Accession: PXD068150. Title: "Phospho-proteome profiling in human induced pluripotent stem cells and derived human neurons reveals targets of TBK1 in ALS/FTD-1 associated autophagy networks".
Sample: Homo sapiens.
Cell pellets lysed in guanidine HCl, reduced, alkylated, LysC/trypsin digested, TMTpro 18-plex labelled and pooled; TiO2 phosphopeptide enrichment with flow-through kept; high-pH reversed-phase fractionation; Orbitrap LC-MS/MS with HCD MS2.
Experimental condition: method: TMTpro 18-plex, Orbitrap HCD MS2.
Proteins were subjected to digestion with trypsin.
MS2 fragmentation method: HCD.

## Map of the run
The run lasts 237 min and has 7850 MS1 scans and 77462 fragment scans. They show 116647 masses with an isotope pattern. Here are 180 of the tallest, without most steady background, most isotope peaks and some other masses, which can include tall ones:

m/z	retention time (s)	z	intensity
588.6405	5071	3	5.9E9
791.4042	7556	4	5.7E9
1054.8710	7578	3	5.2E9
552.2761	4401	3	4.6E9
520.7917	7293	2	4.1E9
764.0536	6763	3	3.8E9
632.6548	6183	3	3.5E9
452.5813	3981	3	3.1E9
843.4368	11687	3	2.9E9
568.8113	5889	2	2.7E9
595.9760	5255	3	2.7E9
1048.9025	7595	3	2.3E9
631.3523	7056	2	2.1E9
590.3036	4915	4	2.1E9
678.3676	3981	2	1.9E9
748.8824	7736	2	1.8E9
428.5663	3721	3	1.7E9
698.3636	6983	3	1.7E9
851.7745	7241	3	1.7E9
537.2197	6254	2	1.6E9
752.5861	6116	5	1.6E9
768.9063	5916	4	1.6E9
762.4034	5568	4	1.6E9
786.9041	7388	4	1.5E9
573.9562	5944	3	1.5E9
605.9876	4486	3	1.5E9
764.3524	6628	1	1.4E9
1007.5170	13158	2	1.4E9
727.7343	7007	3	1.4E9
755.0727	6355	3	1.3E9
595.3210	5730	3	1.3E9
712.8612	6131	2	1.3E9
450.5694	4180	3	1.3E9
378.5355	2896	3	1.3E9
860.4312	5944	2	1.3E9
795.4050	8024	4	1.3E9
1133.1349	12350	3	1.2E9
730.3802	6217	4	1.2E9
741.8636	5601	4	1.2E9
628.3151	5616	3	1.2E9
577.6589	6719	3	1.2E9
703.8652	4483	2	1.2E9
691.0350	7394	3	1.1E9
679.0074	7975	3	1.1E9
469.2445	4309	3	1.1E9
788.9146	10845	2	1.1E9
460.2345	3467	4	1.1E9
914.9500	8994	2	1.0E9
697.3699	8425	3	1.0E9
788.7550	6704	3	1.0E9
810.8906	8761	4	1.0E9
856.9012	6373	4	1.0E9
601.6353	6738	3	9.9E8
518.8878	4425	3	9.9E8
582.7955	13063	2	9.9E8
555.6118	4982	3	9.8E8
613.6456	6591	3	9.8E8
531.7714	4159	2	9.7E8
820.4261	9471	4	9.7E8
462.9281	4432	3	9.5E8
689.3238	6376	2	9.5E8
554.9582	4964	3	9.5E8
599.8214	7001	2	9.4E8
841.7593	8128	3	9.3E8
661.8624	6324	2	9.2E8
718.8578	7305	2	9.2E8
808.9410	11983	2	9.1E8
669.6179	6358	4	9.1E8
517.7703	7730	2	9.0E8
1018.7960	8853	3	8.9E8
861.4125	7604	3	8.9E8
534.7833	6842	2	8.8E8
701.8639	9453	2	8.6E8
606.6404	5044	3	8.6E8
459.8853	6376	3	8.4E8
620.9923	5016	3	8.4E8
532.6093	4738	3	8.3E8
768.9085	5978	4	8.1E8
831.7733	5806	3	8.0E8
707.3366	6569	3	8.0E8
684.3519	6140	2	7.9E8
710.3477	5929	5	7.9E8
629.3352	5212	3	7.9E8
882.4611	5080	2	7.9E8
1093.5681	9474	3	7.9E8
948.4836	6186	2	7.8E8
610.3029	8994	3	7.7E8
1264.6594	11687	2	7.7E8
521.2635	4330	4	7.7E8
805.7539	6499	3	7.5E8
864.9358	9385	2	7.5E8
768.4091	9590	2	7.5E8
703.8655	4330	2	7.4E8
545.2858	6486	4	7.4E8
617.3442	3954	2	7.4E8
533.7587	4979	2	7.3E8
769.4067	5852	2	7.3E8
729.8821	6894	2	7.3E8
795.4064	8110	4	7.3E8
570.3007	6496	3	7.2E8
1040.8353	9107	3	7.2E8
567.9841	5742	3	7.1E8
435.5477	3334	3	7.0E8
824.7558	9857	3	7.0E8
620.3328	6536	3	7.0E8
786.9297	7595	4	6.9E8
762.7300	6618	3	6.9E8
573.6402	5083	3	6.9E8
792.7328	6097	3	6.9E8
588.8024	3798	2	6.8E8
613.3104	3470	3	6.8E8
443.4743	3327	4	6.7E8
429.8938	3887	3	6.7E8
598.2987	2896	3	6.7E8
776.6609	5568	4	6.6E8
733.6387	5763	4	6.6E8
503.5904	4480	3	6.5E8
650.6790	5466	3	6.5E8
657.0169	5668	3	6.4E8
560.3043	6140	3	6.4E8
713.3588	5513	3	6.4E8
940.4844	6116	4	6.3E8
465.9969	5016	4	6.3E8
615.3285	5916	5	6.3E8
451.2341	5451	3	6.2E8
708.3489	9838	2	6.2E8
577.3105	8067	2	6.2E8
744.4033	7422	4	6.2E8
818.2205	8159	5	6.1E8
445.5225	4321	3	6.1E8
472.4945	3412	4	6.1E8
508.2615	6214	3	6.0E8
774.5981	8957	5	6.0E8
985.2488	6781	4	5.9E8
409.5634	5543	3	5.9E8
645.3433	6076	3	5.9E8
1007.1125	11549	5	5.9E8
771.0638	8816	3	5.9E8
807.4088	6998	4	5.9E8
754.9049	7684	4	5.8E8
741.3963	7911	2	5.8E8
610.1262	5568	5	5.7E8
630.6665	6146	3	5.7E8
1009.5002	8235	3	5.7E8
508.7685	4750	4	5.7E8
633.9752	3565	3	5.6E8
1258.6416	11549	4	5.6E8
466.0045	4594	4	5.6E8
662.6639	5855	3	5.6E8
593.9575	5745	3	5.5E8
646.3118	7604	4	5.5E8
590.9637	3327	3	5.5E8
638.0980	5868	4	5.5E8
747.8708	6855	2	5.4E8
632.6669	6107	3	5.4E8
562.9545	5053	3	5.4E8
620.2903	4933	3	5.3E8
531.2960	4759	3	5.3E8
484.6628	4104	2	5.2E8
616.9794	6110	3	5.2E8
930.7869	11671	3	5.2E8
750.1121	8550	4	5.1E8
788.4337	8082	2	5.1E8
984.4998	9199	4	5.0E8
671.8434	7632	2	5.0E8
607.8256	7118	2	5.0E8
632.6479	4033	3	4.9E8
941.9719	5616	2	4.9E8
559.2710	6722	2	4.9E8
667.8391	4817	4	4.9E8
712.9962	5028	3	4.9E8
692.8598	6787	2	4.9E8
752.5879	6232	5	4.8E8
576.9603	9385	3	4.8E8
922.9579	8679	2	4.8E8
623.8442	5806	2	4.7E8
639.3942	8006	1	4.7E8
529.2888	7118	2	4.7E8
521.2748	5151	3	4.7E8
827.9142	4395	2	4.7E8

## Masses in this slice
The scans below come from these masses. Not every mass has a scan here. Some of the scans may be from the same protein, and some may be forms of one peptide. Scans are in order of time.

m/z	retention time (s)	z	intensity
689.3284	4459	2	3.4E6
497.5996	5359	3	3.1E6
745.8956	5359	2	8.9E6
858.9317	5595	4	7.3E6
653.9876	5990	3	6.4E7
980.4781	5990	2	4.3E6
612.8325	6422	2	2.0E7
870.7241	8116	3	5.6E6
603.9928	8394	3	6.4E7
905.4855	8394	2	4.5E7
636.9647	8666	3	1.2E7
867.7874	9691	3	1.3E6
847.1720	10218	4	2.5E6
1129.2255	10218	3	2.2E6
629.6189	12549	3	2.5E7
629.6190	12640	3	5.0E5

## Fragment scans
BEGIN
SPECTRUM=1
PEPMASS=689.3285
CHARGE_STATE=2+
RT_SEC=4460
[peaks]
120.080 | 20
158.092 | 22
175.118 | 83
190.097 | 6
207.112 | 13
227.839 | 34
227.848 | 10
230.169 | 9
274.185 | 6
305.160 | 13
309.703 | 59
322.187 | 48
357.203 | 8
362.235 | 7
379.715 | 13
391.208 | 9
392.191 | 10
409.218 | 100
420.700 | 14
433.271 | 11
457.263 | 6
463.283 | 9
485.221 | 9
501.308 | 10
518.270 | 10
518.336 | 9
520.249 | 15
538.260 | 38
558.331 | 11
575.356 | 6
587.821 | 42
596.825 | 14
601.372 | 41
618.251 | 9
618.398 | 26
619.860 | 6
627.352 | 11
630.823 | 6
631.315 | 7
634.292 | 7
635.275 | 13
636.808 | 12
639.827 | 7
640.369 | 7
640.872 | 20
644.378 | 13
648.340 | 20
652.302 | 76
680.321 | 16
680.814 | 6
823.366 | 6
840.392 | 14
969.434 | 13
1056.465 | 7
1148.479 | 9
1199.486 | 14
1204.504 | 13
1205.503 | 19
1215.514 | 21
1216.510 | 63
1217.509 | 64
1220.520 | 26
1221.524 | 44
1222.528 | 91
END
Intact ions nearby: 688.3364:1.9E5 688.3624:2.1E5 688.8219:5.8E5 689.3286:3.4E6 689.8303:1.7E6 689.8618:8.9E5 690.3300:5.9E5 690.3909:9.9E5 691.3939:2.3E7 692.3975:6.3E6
Ranked matches:
1. (+304.21)-GRGC(+47.98)NESFR (confidence 90%)
Fragment ions: y3 409.218, y1 175.118, y5 652.302, y2 322.187, y4 538.260, y1-NH3 158.092, imm F 120.080, p-H2O++ 680.321, y4-H2O 520.249, b5 840.392, b5++ 420.700, y2-NH3 305.160, b6 969.434, y5-NH3 635.275, b3-NH3 558.331, b2-NH3 501.308, y3-NH3 392.191, b6++ 485.221, b2 518.336, y3-H2O 391.208, b1 362.235, y5-H2O 634.292, b7 1056.465, p-NH3++ 680.814, b3 575.356, b5-NH3 823.366

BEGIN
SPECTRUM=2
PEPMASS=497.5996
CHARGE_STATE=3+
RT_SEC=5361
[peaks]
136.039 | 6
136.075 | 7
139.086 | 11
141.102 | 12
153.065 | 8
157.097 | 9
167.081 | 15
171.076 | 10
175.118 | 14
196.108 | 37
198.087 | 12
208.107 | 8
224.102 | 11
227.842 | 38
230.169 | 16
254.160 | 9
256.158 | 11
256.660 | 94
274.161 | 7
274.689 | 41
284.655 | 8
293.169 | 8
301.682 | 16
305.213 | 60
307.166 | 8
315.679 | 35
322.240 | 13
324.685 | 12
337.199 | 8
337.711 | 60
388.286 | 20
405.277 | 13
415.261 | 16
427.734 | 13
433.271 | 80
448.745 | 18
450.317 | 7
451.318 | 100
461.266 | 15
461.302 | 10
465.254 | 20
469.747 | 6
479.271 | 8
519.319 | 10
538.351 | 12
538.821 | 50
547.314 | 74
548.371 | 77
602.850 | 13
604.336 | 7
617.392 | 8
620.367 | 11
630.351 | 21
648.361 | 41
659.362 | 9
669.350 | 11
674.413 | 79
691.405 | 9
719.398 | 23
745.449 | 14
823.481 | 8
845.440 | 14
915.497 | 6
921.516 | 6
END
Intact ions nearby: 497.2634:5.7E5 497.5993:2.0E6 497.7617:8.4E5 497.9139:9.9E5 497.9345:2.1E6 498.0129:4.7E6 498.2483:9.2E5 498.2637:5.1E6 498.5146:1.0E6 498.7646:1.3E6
Ranked matches:
1. (+304.21)-QNTAGS(+79.97)PK(+304.21) (confidence 99%)
Fragment ions: y1 451.318, b1 433.271, y4-H3PO4 674.413, y2 548.371, b2 547.314, intact tag 305.213, y4-H3PO4++ 337.711, b3 648.361, y2++ 274.689, b4 719.398, b3-H2O 630.351, y5-H3PO4 745.449, b6-H3PO4 845.440, a1 405.277, a3 620.367, a2 519.319, a4 691.405, y3-H3PO4 617.392

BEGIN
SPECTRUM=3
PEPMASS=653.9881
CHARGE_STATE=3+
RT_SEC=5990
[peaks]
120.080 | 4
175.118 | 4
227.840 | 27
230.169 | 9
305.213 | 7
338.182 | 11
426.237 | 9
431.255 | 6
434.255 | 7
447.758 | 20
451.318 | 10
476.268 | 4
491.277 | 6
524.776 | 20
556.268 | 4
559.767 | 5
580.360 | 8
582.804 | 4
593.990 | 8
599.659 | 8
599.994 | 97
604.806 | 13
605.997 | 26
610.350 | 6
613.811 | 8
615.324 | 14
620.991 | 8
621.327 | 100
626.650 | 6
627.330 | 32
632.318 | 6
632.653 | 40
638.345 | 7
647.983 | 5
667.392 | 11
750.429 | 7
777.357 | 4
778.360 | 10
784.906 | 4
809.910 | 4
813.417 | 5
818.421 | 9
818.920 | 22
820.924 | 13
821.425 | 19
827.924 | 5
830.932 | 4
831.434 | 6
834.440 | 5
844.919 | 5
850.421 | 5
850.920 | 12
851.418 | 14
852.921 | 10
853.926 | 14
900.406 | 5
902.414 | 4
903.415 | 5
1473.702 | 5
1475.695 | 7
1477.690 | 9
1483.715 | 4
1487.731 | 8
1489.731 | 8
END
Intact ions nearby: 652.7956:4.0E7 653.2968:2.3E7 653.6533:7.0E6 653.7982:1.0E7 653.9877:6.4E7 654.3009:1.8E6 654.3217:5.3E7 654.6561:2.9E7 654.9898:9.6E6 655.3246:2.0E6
Ranked matches:
1. (+304.21)-EGFGRQS(+79.97)M(+15.99)SEK(+304.21) (confidence 99%)
Fragment ions: p-H3PO4+++ 621.327, p-CH4SO+++ 632.653, b7-H3PO4++ 524.776, y3 667.392, y1 451.318, b5++ 426.237, y2 580.360, intact tag 305.213, b1 434.255, y4-CH4SO 750.429, b3 638.345, a3 610.350, b2 491.277, b5-NH3 834.440, p-H2O+++ 647.983, imm F 120.080

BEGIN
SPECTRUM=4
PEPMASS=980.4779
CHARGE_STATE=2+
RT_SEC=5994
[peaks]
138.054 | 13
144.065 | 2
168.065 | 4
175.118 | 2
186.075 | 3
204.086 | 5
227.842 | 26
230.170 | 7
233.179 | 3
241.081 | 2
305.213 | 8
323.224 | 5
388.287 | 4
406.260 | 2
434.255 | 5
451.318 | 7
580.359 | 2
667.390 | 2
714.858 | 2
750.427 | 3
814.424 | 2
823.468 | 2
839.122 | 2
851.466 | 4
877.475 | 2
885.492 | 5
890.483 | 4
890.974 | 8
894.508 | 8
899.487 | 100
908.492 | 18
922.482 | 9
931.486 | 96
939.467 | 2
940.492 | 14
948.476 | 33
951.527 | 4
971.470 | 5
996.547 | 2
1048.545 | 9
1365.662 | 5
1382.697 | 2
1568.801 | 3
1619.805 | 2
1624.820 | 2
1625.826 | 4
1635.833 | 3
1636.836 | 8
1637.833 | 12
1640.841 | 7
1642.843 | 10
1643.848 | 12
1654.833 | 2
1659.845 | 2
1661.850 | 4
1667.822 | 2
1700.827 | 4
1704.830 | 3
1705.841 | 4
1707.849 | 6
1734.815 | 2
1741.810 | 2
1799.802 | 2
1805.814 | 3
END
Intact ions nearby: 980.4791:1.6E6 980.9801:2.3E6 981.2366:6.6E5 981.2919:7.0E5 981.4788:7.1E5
Same neutral mass as scan 3, in a different charge state and at about the same time. Shared peaks include scan 3's b1, y1, y2 and y3.
Ranked matches:
1. (+304.21)-EGFGRQS(+79.97)M(+15.99)SEK(+304.21) (confidence 99%)
Fragment ions: p-H3PO4++ 931.486, p-CH4SO++ 948.476, b7-H3PO4 1048.545, intact tag 305.213, y1 451.318, p-H2O++ 971.470, b1 434.255, b5 851.466, y4-CH4SO 750.427, y2 580.359, y4 814.424, y3 667.390, y10-H3PO4++ 714.858, a5 823.468, a1 406.260

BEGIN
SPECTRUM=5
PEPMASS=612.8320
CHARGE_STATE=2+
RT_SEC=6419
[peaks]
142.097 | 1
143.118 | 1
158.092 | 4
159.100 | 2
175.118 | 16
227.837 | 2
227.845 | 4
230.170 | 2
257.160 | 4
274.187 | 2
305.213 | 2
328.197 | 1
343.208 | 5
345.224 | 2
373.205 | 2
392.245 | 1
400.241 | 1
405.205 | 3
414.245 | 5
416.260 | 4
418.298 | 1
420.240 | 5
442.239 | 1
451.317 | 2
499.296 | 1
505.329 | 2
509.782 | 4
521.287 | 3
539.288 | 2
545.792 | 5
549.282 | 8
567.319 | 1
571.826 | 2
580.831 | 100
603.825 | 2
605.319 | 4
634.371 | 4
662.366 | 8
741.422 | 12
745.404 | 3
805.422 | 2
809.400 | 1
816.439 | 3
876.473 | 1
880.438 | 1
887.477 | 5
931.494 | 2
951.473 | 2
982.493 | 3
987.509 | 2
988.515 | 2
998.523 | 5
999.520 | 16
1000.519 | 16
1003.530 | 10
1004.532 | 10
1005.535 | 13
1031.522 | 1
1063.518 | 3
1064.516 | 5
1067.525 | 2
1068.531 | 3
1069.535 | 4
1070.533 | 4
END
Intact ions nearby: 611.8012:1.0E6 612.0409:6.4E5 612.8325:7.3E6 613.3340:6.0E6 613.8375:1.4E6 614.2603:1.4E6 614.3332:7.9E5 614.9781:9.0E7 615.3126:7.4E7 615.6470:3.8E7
Ranked matches:
1. (+304.21)-DELM(+15.99)AAVR (confidence 99%)
Fragment ions: p-CH4SO++ 580.831, y1 175.118, y7-CH4SO 741.422, b3 662.366, b2 549.282, b1 420.240, b6-CH4SO 887.477, y1-NH3 158.092, a3 634.371, y4 416.260, y2-NH3 257.160, b4-CH4SO 745.404, b5-CH4SO 816.439, a2 521.287, y2 274.187, p-H2O++ 603.825, b6 951.473, intact tag 305.213, y3 345.224, y7 805.422, y5-CH4SO 499.296, y3-NH3 328.197, a1 392.245, b4 809.400, b5 880.438

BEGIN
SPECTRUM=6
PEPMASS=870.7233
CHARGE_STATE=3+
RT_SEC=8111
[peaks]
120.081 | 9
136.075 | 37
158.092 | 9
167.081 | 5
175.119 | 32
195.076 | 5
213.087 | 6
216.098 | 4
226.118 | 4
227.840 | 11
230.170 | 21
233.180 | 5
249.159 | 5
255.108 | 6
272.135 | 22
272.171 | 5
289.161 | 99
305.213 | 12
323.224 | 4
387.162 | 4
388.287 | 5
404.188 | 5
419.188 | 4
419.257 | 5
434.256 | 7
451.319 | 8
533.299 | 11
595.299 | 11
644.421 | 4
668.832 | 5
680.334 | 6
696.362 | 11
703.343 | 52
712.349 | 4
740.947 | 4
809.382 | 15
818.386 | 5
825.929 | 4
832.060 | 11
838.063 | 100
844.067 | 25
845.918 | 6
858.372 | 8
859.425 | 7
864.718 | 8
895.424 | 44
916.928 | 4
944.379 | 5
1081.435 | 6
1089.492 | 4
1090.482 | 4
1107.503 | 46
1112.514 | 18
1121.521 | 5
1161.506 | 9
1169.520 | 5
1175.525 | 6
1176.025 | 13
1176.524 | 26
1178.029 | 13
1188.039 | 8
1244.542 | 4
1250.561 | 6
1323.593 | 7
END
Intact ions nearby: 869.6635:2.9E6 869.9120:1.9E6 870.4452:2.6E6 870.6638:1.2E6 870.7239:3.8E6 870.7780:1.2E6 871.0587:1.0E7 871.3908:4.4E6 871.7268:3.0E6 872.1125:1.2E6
Ranked matches:
1. (+304.21)-NNYYSSRFS(+79.97)PDSQYIDNR (confidence 99%)
Fragment ions: p-H3PO4+++ 838.063, y2 289.161, b9-H3PO4++ 703.343, y9 1107.503, y7 895.424, imm Y 136.075, y1 175.119, y10-H3PO4 1176.524, y2-NH3 272.135, b16-H3PO4++ 1112.514, b11-H3PO4++ 809.382, intact tag 305.213, b7++ 595.299, b2 533.299, b3 696.362, y1-NH3 158.092, imm F 120.081, b16++ 1161.506, b11++ 858.372, p-H2O+++ 864.718, b4 859.425, y11-H3PO4 1323.593, y5 680.334, internal PD 213.087, b1 419.257, y3 404.188, b8++ 668.832, y9-H2O 1089.492, internal SQ 216.098, y9-NH3 1090.482, y3-NH3 387.162, b13-H3PO4++ 916.928

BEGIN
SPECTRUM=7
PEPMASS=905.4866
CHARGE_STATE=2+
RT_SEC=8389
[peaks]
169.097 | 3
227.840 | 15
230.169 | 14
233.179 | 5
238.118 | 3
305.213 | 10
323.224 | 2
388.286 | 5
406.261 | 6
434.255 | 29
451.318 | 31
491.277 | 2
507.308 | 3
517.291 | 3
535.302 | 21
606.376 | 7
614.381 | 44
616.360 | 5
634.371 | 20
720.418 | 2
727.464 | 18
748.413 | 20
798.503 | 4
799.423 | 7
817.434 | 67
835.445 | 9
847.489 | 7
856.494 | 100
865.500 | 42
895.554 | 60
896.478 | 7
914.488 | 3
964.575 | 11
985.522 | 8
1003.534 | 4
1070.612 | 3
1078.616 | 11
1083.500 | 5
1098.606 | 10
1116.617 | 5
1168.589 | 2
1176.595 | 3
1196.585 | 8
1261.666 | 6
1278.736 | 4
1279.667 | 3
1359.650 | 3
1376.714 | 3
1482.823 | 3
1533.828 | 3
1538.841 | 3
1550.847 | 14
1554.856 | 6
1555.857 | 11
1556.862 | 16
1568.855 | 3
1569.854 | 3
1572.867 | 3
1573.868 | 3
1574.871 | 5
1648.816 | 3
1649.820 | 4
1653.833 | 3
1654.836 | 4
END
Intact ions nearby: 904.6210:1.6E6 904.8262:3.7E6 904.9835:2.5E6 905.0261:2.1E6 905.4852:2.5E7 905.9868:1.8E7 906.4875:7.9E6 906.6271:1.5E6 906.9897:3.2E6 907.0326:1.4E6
Ranked matches:
1. (+304.21)-ETVNS(+79.97)PAIYK(+304.21) (confidence 99%)
Fragment ions: p-H3PO4++ 856.494, b5-H3PO4 817.434, y5 895.554, y2 614.381, y1 451.318, b1 434.255, b2 535.302, b4 748.413, b3 634.371, y3 727.464, y6-H3PO4 964.575, y7-H3PO4 1078.616, intact tag 305.213, b8-H3PO4 1098.606, b8 1196.585, b7-H3PO4 985.522, p-H2O++ 896.478, a3 606.376, b9-H3PO4 1261.666, a1 406.261, b3-H2O 616.360, b7 1083.500, y4 798.503, y9-H3PO4 1278.736, internal PA 169.097, y7 1176.595, b9 1359.650, b2-H2O 517.291, b6-H3PO4 914.488, a2 507.308, y9 1376.714, a8 1168.589, a4 720.418

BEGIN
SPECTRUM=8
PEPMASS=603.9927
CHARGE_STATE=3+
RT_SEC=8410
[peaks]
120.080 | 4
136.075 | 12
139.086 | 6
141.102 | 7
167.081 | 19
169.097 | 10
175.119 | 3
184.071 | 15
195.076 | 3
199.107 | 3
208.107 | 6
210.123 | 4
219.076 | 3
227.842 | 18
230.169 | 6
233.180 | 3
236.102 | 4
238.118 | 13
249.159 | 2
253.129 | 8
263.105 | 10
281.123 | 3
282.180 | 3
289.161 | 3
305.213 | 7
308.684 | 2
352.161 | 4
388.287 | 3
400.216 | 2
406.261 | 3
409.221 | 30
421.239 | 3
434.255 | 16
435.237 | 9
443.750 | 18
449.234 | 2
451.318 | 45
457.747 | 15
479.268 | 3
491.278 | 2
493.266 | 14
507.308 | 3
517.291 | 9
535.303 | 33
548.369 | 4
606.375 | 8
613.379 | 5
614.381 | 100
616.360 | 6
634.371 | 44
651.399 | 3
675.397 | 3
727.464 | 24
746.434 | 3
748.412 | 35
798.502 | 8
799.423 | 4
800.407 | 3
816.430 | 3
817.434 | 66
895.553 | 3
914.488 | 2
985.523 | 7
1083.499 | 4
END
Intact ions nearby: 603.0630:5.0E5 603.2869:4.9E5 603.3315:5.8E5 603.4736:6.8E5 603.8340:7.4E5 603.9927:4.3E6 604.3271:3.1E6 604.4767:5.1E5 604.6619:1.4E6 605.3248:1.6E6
Same neutral mass as scan 7, at another charge and at about the same time. Shared peaks include that scan's b3, b4, b7, y1, y2, y3, y4 and y5.
Ranked matches:
1. (+304.21)-ETVNS(+79.97)PAIYK(+304.21) (confidence 99%)
Fragment ions: y2 614.381, b5-H3PO4 817.434, y1 451.318, b3 634.371, b4 748.412, b2 535.303, y3 727.464, b1 434.255, imm Y 136.075, internal PA 169.097, b2-H2O 517.291, y4 798.502, a3 606.375, intact tag 305.213, b7-H3PO4 985.523, internal PA-CO 141.102, b3-H2O 616.360, b7 1083.499, a2 507.308, internal PAI 282.180, y5 895.553, a1 406.261, b6-H3PO4 914.488

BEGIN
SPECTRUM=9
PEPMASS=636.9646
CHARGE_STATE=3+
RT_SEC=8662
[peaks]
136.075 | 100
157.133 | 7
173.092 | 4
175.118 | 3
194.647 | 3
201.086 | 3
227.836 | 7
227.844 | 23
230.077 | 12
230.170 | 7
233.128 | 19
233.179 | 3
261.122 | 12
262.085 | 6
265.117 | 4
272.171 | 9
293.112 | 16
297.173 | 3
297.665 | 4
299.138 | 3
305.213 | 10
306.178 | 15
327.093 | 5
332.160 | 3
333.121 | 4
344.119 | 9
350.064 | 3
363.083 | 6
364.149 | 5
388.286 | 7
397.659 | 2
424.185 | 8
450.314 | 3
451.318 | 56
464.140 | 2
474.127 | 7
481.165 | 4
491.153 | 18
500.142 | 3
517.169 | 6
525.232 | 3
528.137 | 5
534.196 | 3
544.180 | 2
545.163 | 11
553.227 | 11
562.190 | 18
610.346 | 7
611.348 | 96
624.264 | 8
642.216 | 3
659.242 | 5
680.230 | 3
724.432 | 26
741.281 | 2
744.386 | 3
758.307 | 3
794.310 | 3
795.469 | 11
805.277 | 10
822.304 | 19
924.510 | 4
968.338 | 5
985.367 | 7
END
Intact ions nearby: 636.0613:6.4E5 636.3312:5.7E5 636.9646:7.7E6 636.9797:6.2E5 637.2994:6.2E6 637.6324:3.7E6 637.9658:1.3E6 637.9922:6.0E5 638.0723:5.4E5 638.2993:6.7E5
Ranked matches:
1. DNNM(+15.99)APYYEALC(+57.02)K(+304.21) (confidence 99%)
Fragment ions: imm Y 136.075, y2 611.348, y1 451.318, y3 724.432, b7 822.304, internal PY-CO 233.128, b4 491.153, b5 562.190, internal YE 293.112, y2++ 306.178, internal PY 261.122, b2 230.077, internal PYYE 553.227, b5-NH3 545.163, y4 795.469, intact tag 305.213, b7-NH3 805.277, b3 344.119, internal PYYEA 624.264, internal PYY 424.185, b4-NH3 474.127, b8 985.367, internal NM(+15.99) 262.085, b3-NH3 327.093, b6 659.242, b8-NH3 968.338, internal YEA 364.149, internal YE-CO 265.117, y2-NH3++ 297.665, internal EA-CO 173.092, internal NM(+15.99)A 333.121, y5 924.510, a5 534.196, b7-CH4SO 758.307, internal EA 201.086, b6-NH3 642.216, a7 794.310, internal APY 332.160, b5-H2O 544.180

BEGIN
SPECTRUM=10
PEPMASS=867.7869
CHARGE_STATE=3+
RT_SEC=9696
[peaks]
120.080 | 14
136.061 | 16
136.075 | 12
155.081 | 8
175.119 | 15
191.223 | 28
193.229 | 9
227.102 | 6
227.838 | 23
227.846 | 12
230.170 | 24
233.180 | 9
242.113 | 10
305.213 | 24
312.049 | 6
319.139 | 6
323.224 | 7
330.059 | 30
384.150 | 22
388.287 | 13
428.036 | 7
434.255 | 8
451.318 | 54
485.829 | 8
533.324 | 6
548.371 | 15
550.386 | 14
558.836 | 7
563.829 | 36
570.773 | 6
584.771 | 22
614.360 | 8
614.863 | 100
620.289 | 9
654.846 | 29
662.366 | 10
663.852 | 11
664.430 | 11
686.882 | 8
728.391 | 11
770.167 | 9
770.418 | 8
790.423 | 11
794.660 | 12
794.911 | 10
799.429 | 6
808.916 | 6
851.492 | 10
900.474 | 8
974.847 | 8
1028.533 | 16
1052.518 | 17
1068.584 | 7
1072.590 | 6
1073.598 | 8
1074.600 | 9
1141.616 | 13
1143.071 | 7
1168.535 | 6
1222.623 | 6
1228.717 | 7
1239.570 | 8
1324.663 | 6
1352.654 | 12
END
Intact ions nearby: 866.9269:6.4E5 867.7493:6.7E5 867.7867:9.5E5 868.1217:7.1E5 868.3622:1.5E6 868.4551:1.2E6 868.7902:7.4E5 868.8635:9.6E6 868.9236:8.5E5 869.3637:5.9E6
Ranked matches:
1. (+304.21)-EVEQFDVATHLQTAPELVDR (confidence 99%)
Fragment ions: intact tag 305.213, b6 1052.518, y9 1028.533, y1 175.119, imm F 120.080, y10 1141.616, b4 790.423, y6 728.391, b3 662.366, y8 900.474, b1 434.255, y7 799.429, b8 1222.623, b2 533.324

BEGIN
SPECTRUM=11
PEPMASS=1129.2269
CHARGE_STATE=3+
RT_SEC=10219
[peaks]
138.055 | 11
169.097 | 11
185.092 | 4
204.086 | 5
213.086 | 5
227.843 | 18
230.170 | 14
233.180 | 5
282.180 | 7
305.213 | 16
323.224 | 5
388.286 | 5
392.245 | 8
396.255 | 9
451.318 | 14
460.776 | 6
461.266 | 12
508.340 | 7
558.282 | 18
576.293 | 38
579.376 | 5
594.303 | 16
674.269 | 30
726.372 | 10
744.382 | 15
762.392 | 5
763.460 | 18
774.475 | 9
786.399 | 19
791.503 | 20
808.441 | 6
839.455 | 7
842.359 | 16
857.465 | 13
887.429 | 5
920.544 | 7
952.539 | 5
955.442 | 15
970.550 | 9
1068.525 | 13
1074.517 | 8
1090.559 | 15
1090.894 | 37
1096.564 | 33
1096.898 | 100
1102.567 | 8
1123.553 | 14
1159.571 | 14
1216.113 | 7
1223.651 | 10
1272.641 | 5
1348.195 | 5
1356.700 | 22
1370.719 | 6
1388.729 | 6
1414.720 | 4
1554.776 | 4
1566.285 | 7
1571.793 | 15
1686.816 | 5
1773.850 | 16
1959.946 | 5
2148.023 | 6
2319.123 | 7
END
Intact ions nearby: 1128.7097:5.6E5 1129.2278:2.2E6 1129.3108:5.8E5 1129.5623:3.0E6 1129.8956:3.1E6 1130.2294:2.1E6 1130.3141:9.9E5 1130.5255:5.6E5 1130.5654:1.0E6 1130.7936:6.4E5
Ranked matches:
1. (+304.21)-SS(+79.97)DPALIGLSTSVSDSNFSSEEPSRK(+304.21) (confidence 98%)
Fragment ions: p-H3PO4+++ isotope 1096.898, b3-H3PO4 576.293, p-H3PO4+++ 1096.564, b3 674.269, y23++ 1356.700, y4 791.503, y11++ 786.399, y13 1773.850, b5 842.359, intact tag 305.213, b6 955.442, b5-H3PO4 744.382, y11 1571.793, y1 451.318, p-NH3+++ 1123.553, y19++ 1159.571, b6-H3PO4 857.465, b7 1068.525, b2-H3PO4 461.266, internal PA 169.097, y8 1223.651, y4++ 396.255, y4-NH3 774.475, b7-H3PO4 970.550, b1 392.245, y17++ 1074.517, internal PAL 282.180, y5 920.544, y20++ 1216.113, y5++ 460.776, y17 2148.023, y9 1370.719, y23-NH3++ 1348.195, y13++ 887.429, y15 1959.946, y12 1686.816, internal DP 213.086, internal PS 185.092, y11-NH3 1554.776

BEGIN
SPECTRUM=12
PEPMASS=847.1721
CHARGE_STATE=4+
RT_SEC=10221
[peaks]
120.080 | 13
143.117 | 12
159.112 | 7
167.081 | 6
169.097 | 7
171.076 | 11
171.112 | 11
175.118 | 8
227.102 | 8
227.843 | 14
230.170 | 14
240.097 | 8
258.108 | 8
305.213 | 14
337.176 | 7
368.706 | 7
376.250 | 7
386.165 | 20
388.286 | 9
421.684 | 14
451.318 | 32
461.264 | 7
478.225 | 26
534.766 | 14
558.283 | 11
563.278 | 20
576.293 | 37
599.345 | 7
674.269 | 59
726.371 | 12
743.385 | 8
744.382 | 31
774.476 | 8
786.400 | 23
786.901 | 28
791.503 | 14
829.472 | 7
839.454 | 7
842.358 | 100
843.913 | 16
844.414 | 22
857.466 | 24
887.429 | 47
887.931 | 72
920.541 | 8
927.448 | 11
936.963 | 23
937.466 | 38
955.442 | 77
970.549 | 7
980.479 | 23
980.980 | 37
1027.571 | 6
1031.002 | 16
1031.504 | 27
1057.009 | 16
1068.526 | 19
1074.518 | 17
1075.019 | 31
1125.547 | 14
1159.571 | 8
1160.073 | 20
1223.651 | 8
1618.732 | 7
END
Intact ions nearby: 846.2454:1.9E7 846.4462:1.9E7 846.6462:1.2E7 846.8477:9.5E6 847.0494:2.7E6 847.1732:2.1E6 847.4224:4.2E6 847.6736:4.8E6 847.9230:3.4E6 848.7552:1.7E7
The same neutral mass as scan 11, in a different charge state and at about the same time. Shared peaks include that scan's y1, y4, y5, y8, y11++, y13++, y17++ and y19++.
Ranked matches:
1. (+304.21)-SS(+79.97)DPALIGLSTSVSDSNFSSEEPSRK(+304.21) (confidence 70%)
2. (+304.21)-S(+79.97)SDPALIGLSTSVSDSNFSSEEPSRK(+304.21) (confidence 30%)
Fragment ions for the first candidate: b5 842.358, b6 955.442, y13++ isotope 887.931, b3 674.269, y13++ 887.429, y14++ isotope 937.466, b3-H3PO4 576.293, y15++ isotope 980.980, y1 451.318, b5-H3PO4 744.382, y17++ isotope 1075.019, y11++ isotope 786.901, y16++ isotope 1031.504, b6-H3PO4 857.466, y14++ 936.963, y11++ 786.400, y15++ 980.479, y12++ isotope 844.414, y19++ isotope 1160.073, b7 1068.526, y17++ 1074.518, y12++ 843.913, y16++ 1031.002, b8 1125.547, intact tag 305.213, y4 791.503, imm F 120.080, internal IG-CO 143.117, internal IG 171.112, a6 927.448, internal EP 227.102, y5 920.541, y8 1223.651, y19++ 1159.571, y4-NH3 774.476, internal PA 169.097, b2-H3PO4 461.264, b7-H3PO4 970.549, b8-H3PO4 1027.571

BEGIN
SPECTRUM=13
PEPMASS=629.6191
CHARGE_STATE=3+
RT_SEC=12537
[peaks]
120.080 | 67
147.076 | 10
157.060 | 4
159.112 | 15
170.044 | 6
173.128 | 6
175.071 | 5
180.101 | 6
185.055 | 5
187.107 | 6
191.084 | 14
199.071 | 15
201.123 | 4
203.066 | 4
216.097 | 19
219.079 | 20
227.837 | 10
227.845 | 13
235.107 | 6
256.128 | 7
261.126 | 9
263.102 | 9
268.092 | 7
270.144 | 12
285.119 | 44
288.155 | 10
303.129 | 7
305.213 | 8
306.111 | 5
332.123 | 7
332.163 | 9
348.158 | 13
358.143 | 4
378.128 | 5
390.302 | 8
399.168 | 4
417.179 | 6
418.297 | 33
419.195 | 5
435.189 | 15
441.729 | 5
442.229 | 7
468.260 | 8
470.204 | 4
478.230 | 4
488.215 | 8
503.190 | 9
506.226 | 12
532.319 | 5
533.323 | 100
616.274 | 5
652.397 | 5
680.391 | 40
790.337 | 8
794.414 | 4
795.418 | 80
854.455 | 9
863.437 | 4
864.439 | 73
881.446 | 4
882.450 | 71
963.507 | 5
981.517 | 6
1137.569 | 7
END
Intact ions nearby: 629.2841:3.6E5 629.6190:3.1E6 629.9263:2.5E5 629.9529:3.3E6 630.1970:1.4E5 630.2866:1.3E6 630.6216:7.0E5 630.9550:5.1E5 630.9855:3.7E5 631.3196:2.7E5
Ranked matches:
1. (+304.21)-IDFDSVSSIM(+15.99)ASS(+79.97)Q (confidence 65%)
2. (+304.21)-IDFDSVSSIM(+15.99)AS(+79.97)SQ (confidence 15%)
3. (+304.21)-IDFDSVS(+79.97)SIM(+15.99)ASSQ (confidence 10%)
4. (+304.21)-IDFDSVSS(+79.97)IM(+15.99)ASSQ (confidence 10%)
Fragment ions for the first candidate: b2 533.323, b4 795.418, b5-H2O 864.439, b5 882.450, imm F 120.080, b3 680.391, b1 418.297, internal M(+15.99)A 219.079, y2-H3PO4 216.097, internal SSIM(+15.99) 435.189, internal SV-CO 159.112, internal M(+15.99)A-CO 191.084, internal SIM(+15.99) 348.158, internal SSI-H2O 270.144, y1 147.076, internal SSI 288.155, internal IM(+15.99) 261.126, a5 854.455, internal DF 263.102, internal IM(+15.99)A 332.163, a1 390.302, intact tag 305.213, y3-H3PO4 303.129, b8-H2O 1137.569, internal SV 187.107, internal SI-CO 173.128, b6 981.517, internal DF-CO 235.107, internal DS-H2O 185.055, a3 652.397, internal DFD 378.128, b6-H2O 963.507, internal SIM(+15.99)A 419.195, internal M(+15.99)AS 306.111, internal SS 175.071, internal DS 203.066, internal SI 201.123, internal SS-H2O 157.060

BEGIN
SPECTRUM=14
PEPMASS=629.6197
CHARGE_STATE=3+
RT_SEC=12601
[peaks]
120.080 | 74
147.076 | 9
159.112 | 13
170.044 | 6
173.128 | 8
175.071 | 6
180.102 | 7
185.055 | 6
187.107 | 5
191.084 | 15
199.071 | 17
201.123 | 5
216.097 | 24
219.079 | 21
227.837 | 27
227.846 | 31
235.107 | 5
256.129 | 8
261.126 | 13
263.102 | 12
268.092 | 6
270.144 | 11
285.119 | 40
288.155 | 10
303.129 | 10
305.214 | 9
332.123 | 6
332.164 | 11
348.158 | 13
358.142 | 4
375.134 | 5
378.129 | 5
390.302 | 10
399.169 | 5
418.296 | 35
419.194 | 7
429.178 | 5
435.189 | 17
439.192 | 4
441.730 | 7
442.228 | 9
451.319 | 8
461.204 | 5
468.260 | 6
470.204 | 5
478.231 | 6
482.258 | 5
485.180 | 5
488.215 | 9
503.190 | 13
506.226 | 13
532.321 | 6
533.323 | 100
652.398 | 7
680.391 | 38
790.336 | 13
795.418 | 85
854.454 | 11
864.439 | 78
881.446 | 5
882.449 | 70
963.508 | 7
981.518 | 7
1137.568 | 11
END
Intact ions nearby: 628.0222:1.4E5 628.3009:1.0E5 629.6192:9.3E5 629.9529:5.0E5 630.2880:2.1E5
Ranked matches:
1. (+304.21)-IDFDSVSSIM(+15.99)ASS(+79.97)Q (confidence 65%)
2. (+304.21)-IDFDSVSSIM(+15.99)AS(+79.97)SQ (confidence 15%)
3. (+304.21)-IDFDSVS(+79.97)SIM(+15.99)ASSQ (confidence 10%)
4. (+304.21)-IDFDSVSS(+79.97)IM(+15.99)ASSQ (confidence 10%)
Fragment ions for the first candidate: b2 533.323, b4 795.418, b5-H2O 864.439, imm F 120.080, b5 882.449, b3 680.391, b1 418.296, y2-H3PO4 216.097, internal M(+15.99)A 219.079, internal SSIM(+15.99) 435.189, internal M(+15.99)A-CO 191.084, internal SIM(+15.99) 348.158, internal IM(+15.99) 261.126, internal SV-CO 159.112, internal DF 263.102, internal SSI-H2O 270.144, a5 854.454, internal IM(+15.99)A 332.164, b8-H2O 1137.568, a1 390.302, y3-H3PO4 303.129, internal SSI 288.155, intact tag 305.214, y1 147.076, internal SI-CO 173.128, a3 652.398, b6 981.518, b6-H2O 963.508, internal SIM(+15.99)A 419.194, internal SS 175.071, internal DFD 378.129, internal SV 187.107, internal DF-CO 235.107, internal SI 201.123

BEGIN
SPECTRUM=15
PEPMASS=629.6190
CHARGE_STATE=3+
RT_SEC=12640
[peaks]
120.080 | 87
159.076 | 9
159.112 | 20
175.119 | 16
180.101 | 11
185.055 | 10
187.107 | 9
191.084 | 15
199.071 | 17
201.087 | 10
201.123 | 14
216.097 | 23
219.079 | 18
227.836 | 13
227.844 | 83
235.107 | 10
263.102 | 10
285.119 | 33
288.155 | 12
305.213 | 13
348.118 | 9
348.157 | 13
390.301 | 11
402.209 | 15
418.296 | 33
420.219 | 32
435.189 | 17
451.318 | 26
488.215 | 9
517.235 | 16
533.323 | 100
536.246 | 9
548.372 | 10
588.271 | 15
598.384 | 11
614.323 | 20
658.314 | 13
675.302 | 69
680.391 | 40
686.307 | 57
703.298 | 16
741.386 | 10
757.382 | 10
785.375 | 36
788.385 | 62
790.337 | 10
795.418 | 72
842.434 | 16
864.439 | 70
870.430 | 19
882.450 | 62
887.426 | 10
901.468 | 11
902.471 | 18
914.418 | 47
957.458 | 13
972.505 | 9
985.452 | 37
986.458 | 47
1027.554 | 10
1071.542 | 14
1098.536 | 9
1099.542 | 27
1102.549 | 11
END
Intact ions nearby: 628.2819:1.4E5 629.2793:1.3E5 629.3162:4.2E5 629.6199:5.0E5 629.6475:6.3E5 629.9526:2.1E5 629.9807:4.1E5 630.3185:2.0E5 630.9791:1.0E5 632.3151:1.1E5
Ranked matches:
1. (+304.21)-IDFDSVSSIM(+15.99)ASS(+79.97)Q (confidence 40%)
2. (+304.21)-IDFDSVS(+79.97)SIM(+15.99)ASSQ (confidence 25%)
3. (+304.21)-IDFDSVSS(+79.97)IM(+15.99)ASSQ (confidence 10%)
4. (+304.21)-IDFDSVSSIM(+15.99)AS(+79.97)SQ (confidence 10%)
Fragment ions for the first candidate: b2 533.323, imm F 120.080, b4 795.418, b5-H2O 864.439, b5 882.450, b3 680.391, b1 418.296, y2-H3PO4 216.097, internal SSIM(+15.99) 435.189, internal SIM(+15.99) 348.157, intact tag 305.213, internal SSI 288.155, a1 390.301

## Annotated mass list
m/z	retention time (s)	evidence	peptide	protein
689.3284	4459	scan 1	(+304.21)-GRGC(+47.98)NESFR	PARD3 (or a close relative)
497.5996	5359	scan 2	(+304.21)-QNTAGS(+79.97)PK(+304.21)	PARD3
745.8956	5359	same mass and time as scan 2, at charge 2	(+304.21)-QNTAGS(+79.97)PK(+304.21)	PARD3
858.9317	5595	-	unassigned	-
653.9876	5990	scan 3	(+304.21)-EGFGRQS(+79.97)M(+15.99)SEK(+304.21)	PARD3
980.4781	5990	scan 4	(+304.21)-EGFGRQS(+79.97)M(+15.99)SEK(+304.21)	PARD3
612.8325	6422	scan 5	(+304.21)-DELM(+15.99)AAVR	PSMD6
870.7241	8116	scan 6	(+304.21)-NNYYSSRFS(+79.97)PDSQYIDNR	PARD3
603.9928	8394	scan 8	(+304.21)-ETVNS(+79.97)PAIYK(+304.21)	UTP11
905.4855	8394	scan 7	(+304.21)-ETVNS(+79.97)PAIYK(+304.21)	UTP11
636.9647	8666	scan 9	DNNM(+15.99)APYYEALC(+57.02)K(+304.21)	PSMD6
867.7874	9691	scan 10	(+304.21)-EVEQFDVATHLQTAPELVDR	UTP11
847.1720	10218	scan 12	(+304.21)-SS(+79.97)DPALIGLSTSVSDSNFSSEEPSRK(+304.21) (site uncertain)	PARD3
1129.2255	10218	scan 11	(+304.21)-SS(+79.97)DPALIGLSTSVSDSNFSSEEPSRK(+304.21)	PARD3
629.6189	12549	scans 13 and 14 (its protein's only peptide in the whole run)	(+304.21)-IDFDSVSSIM(+15.99)ASS(+79.97)Q (site uncertain)	EIF3K (rests on one peptide)
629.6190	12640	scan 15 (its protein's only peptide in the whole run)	(+304.21)-IDFDSVSSIM(+15.99)ASS(+79.97)Q (site uncertain)	EIF3K (rests on one peptide)

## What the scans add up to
- Scans 1, 2, 3, 4, 6, 11 and 12: 5 peptides of Partitioning defective 3 homolog (PARD3, Q8TEW0). These scans cover residues 143-168, 182-189, 375-392, 821-831 and 918-926 of its 1356 residues. 1 of the peptides could also come from a close relative.
- Scans 5 and 9: 2 peptides of 26S proteasome non-ATPase regulatory subunit 6 (PSMD6, Q15008). These scans cover residues 39-59 of its 389 residues.
- Scans 7, 8 and 10: 2 peptides of Probable U3 small nucleolar RNA-associated protein 11 (UTP11, Q9Y3A2). These scans cover residues 145-164 and 237-246 of its 253 residues.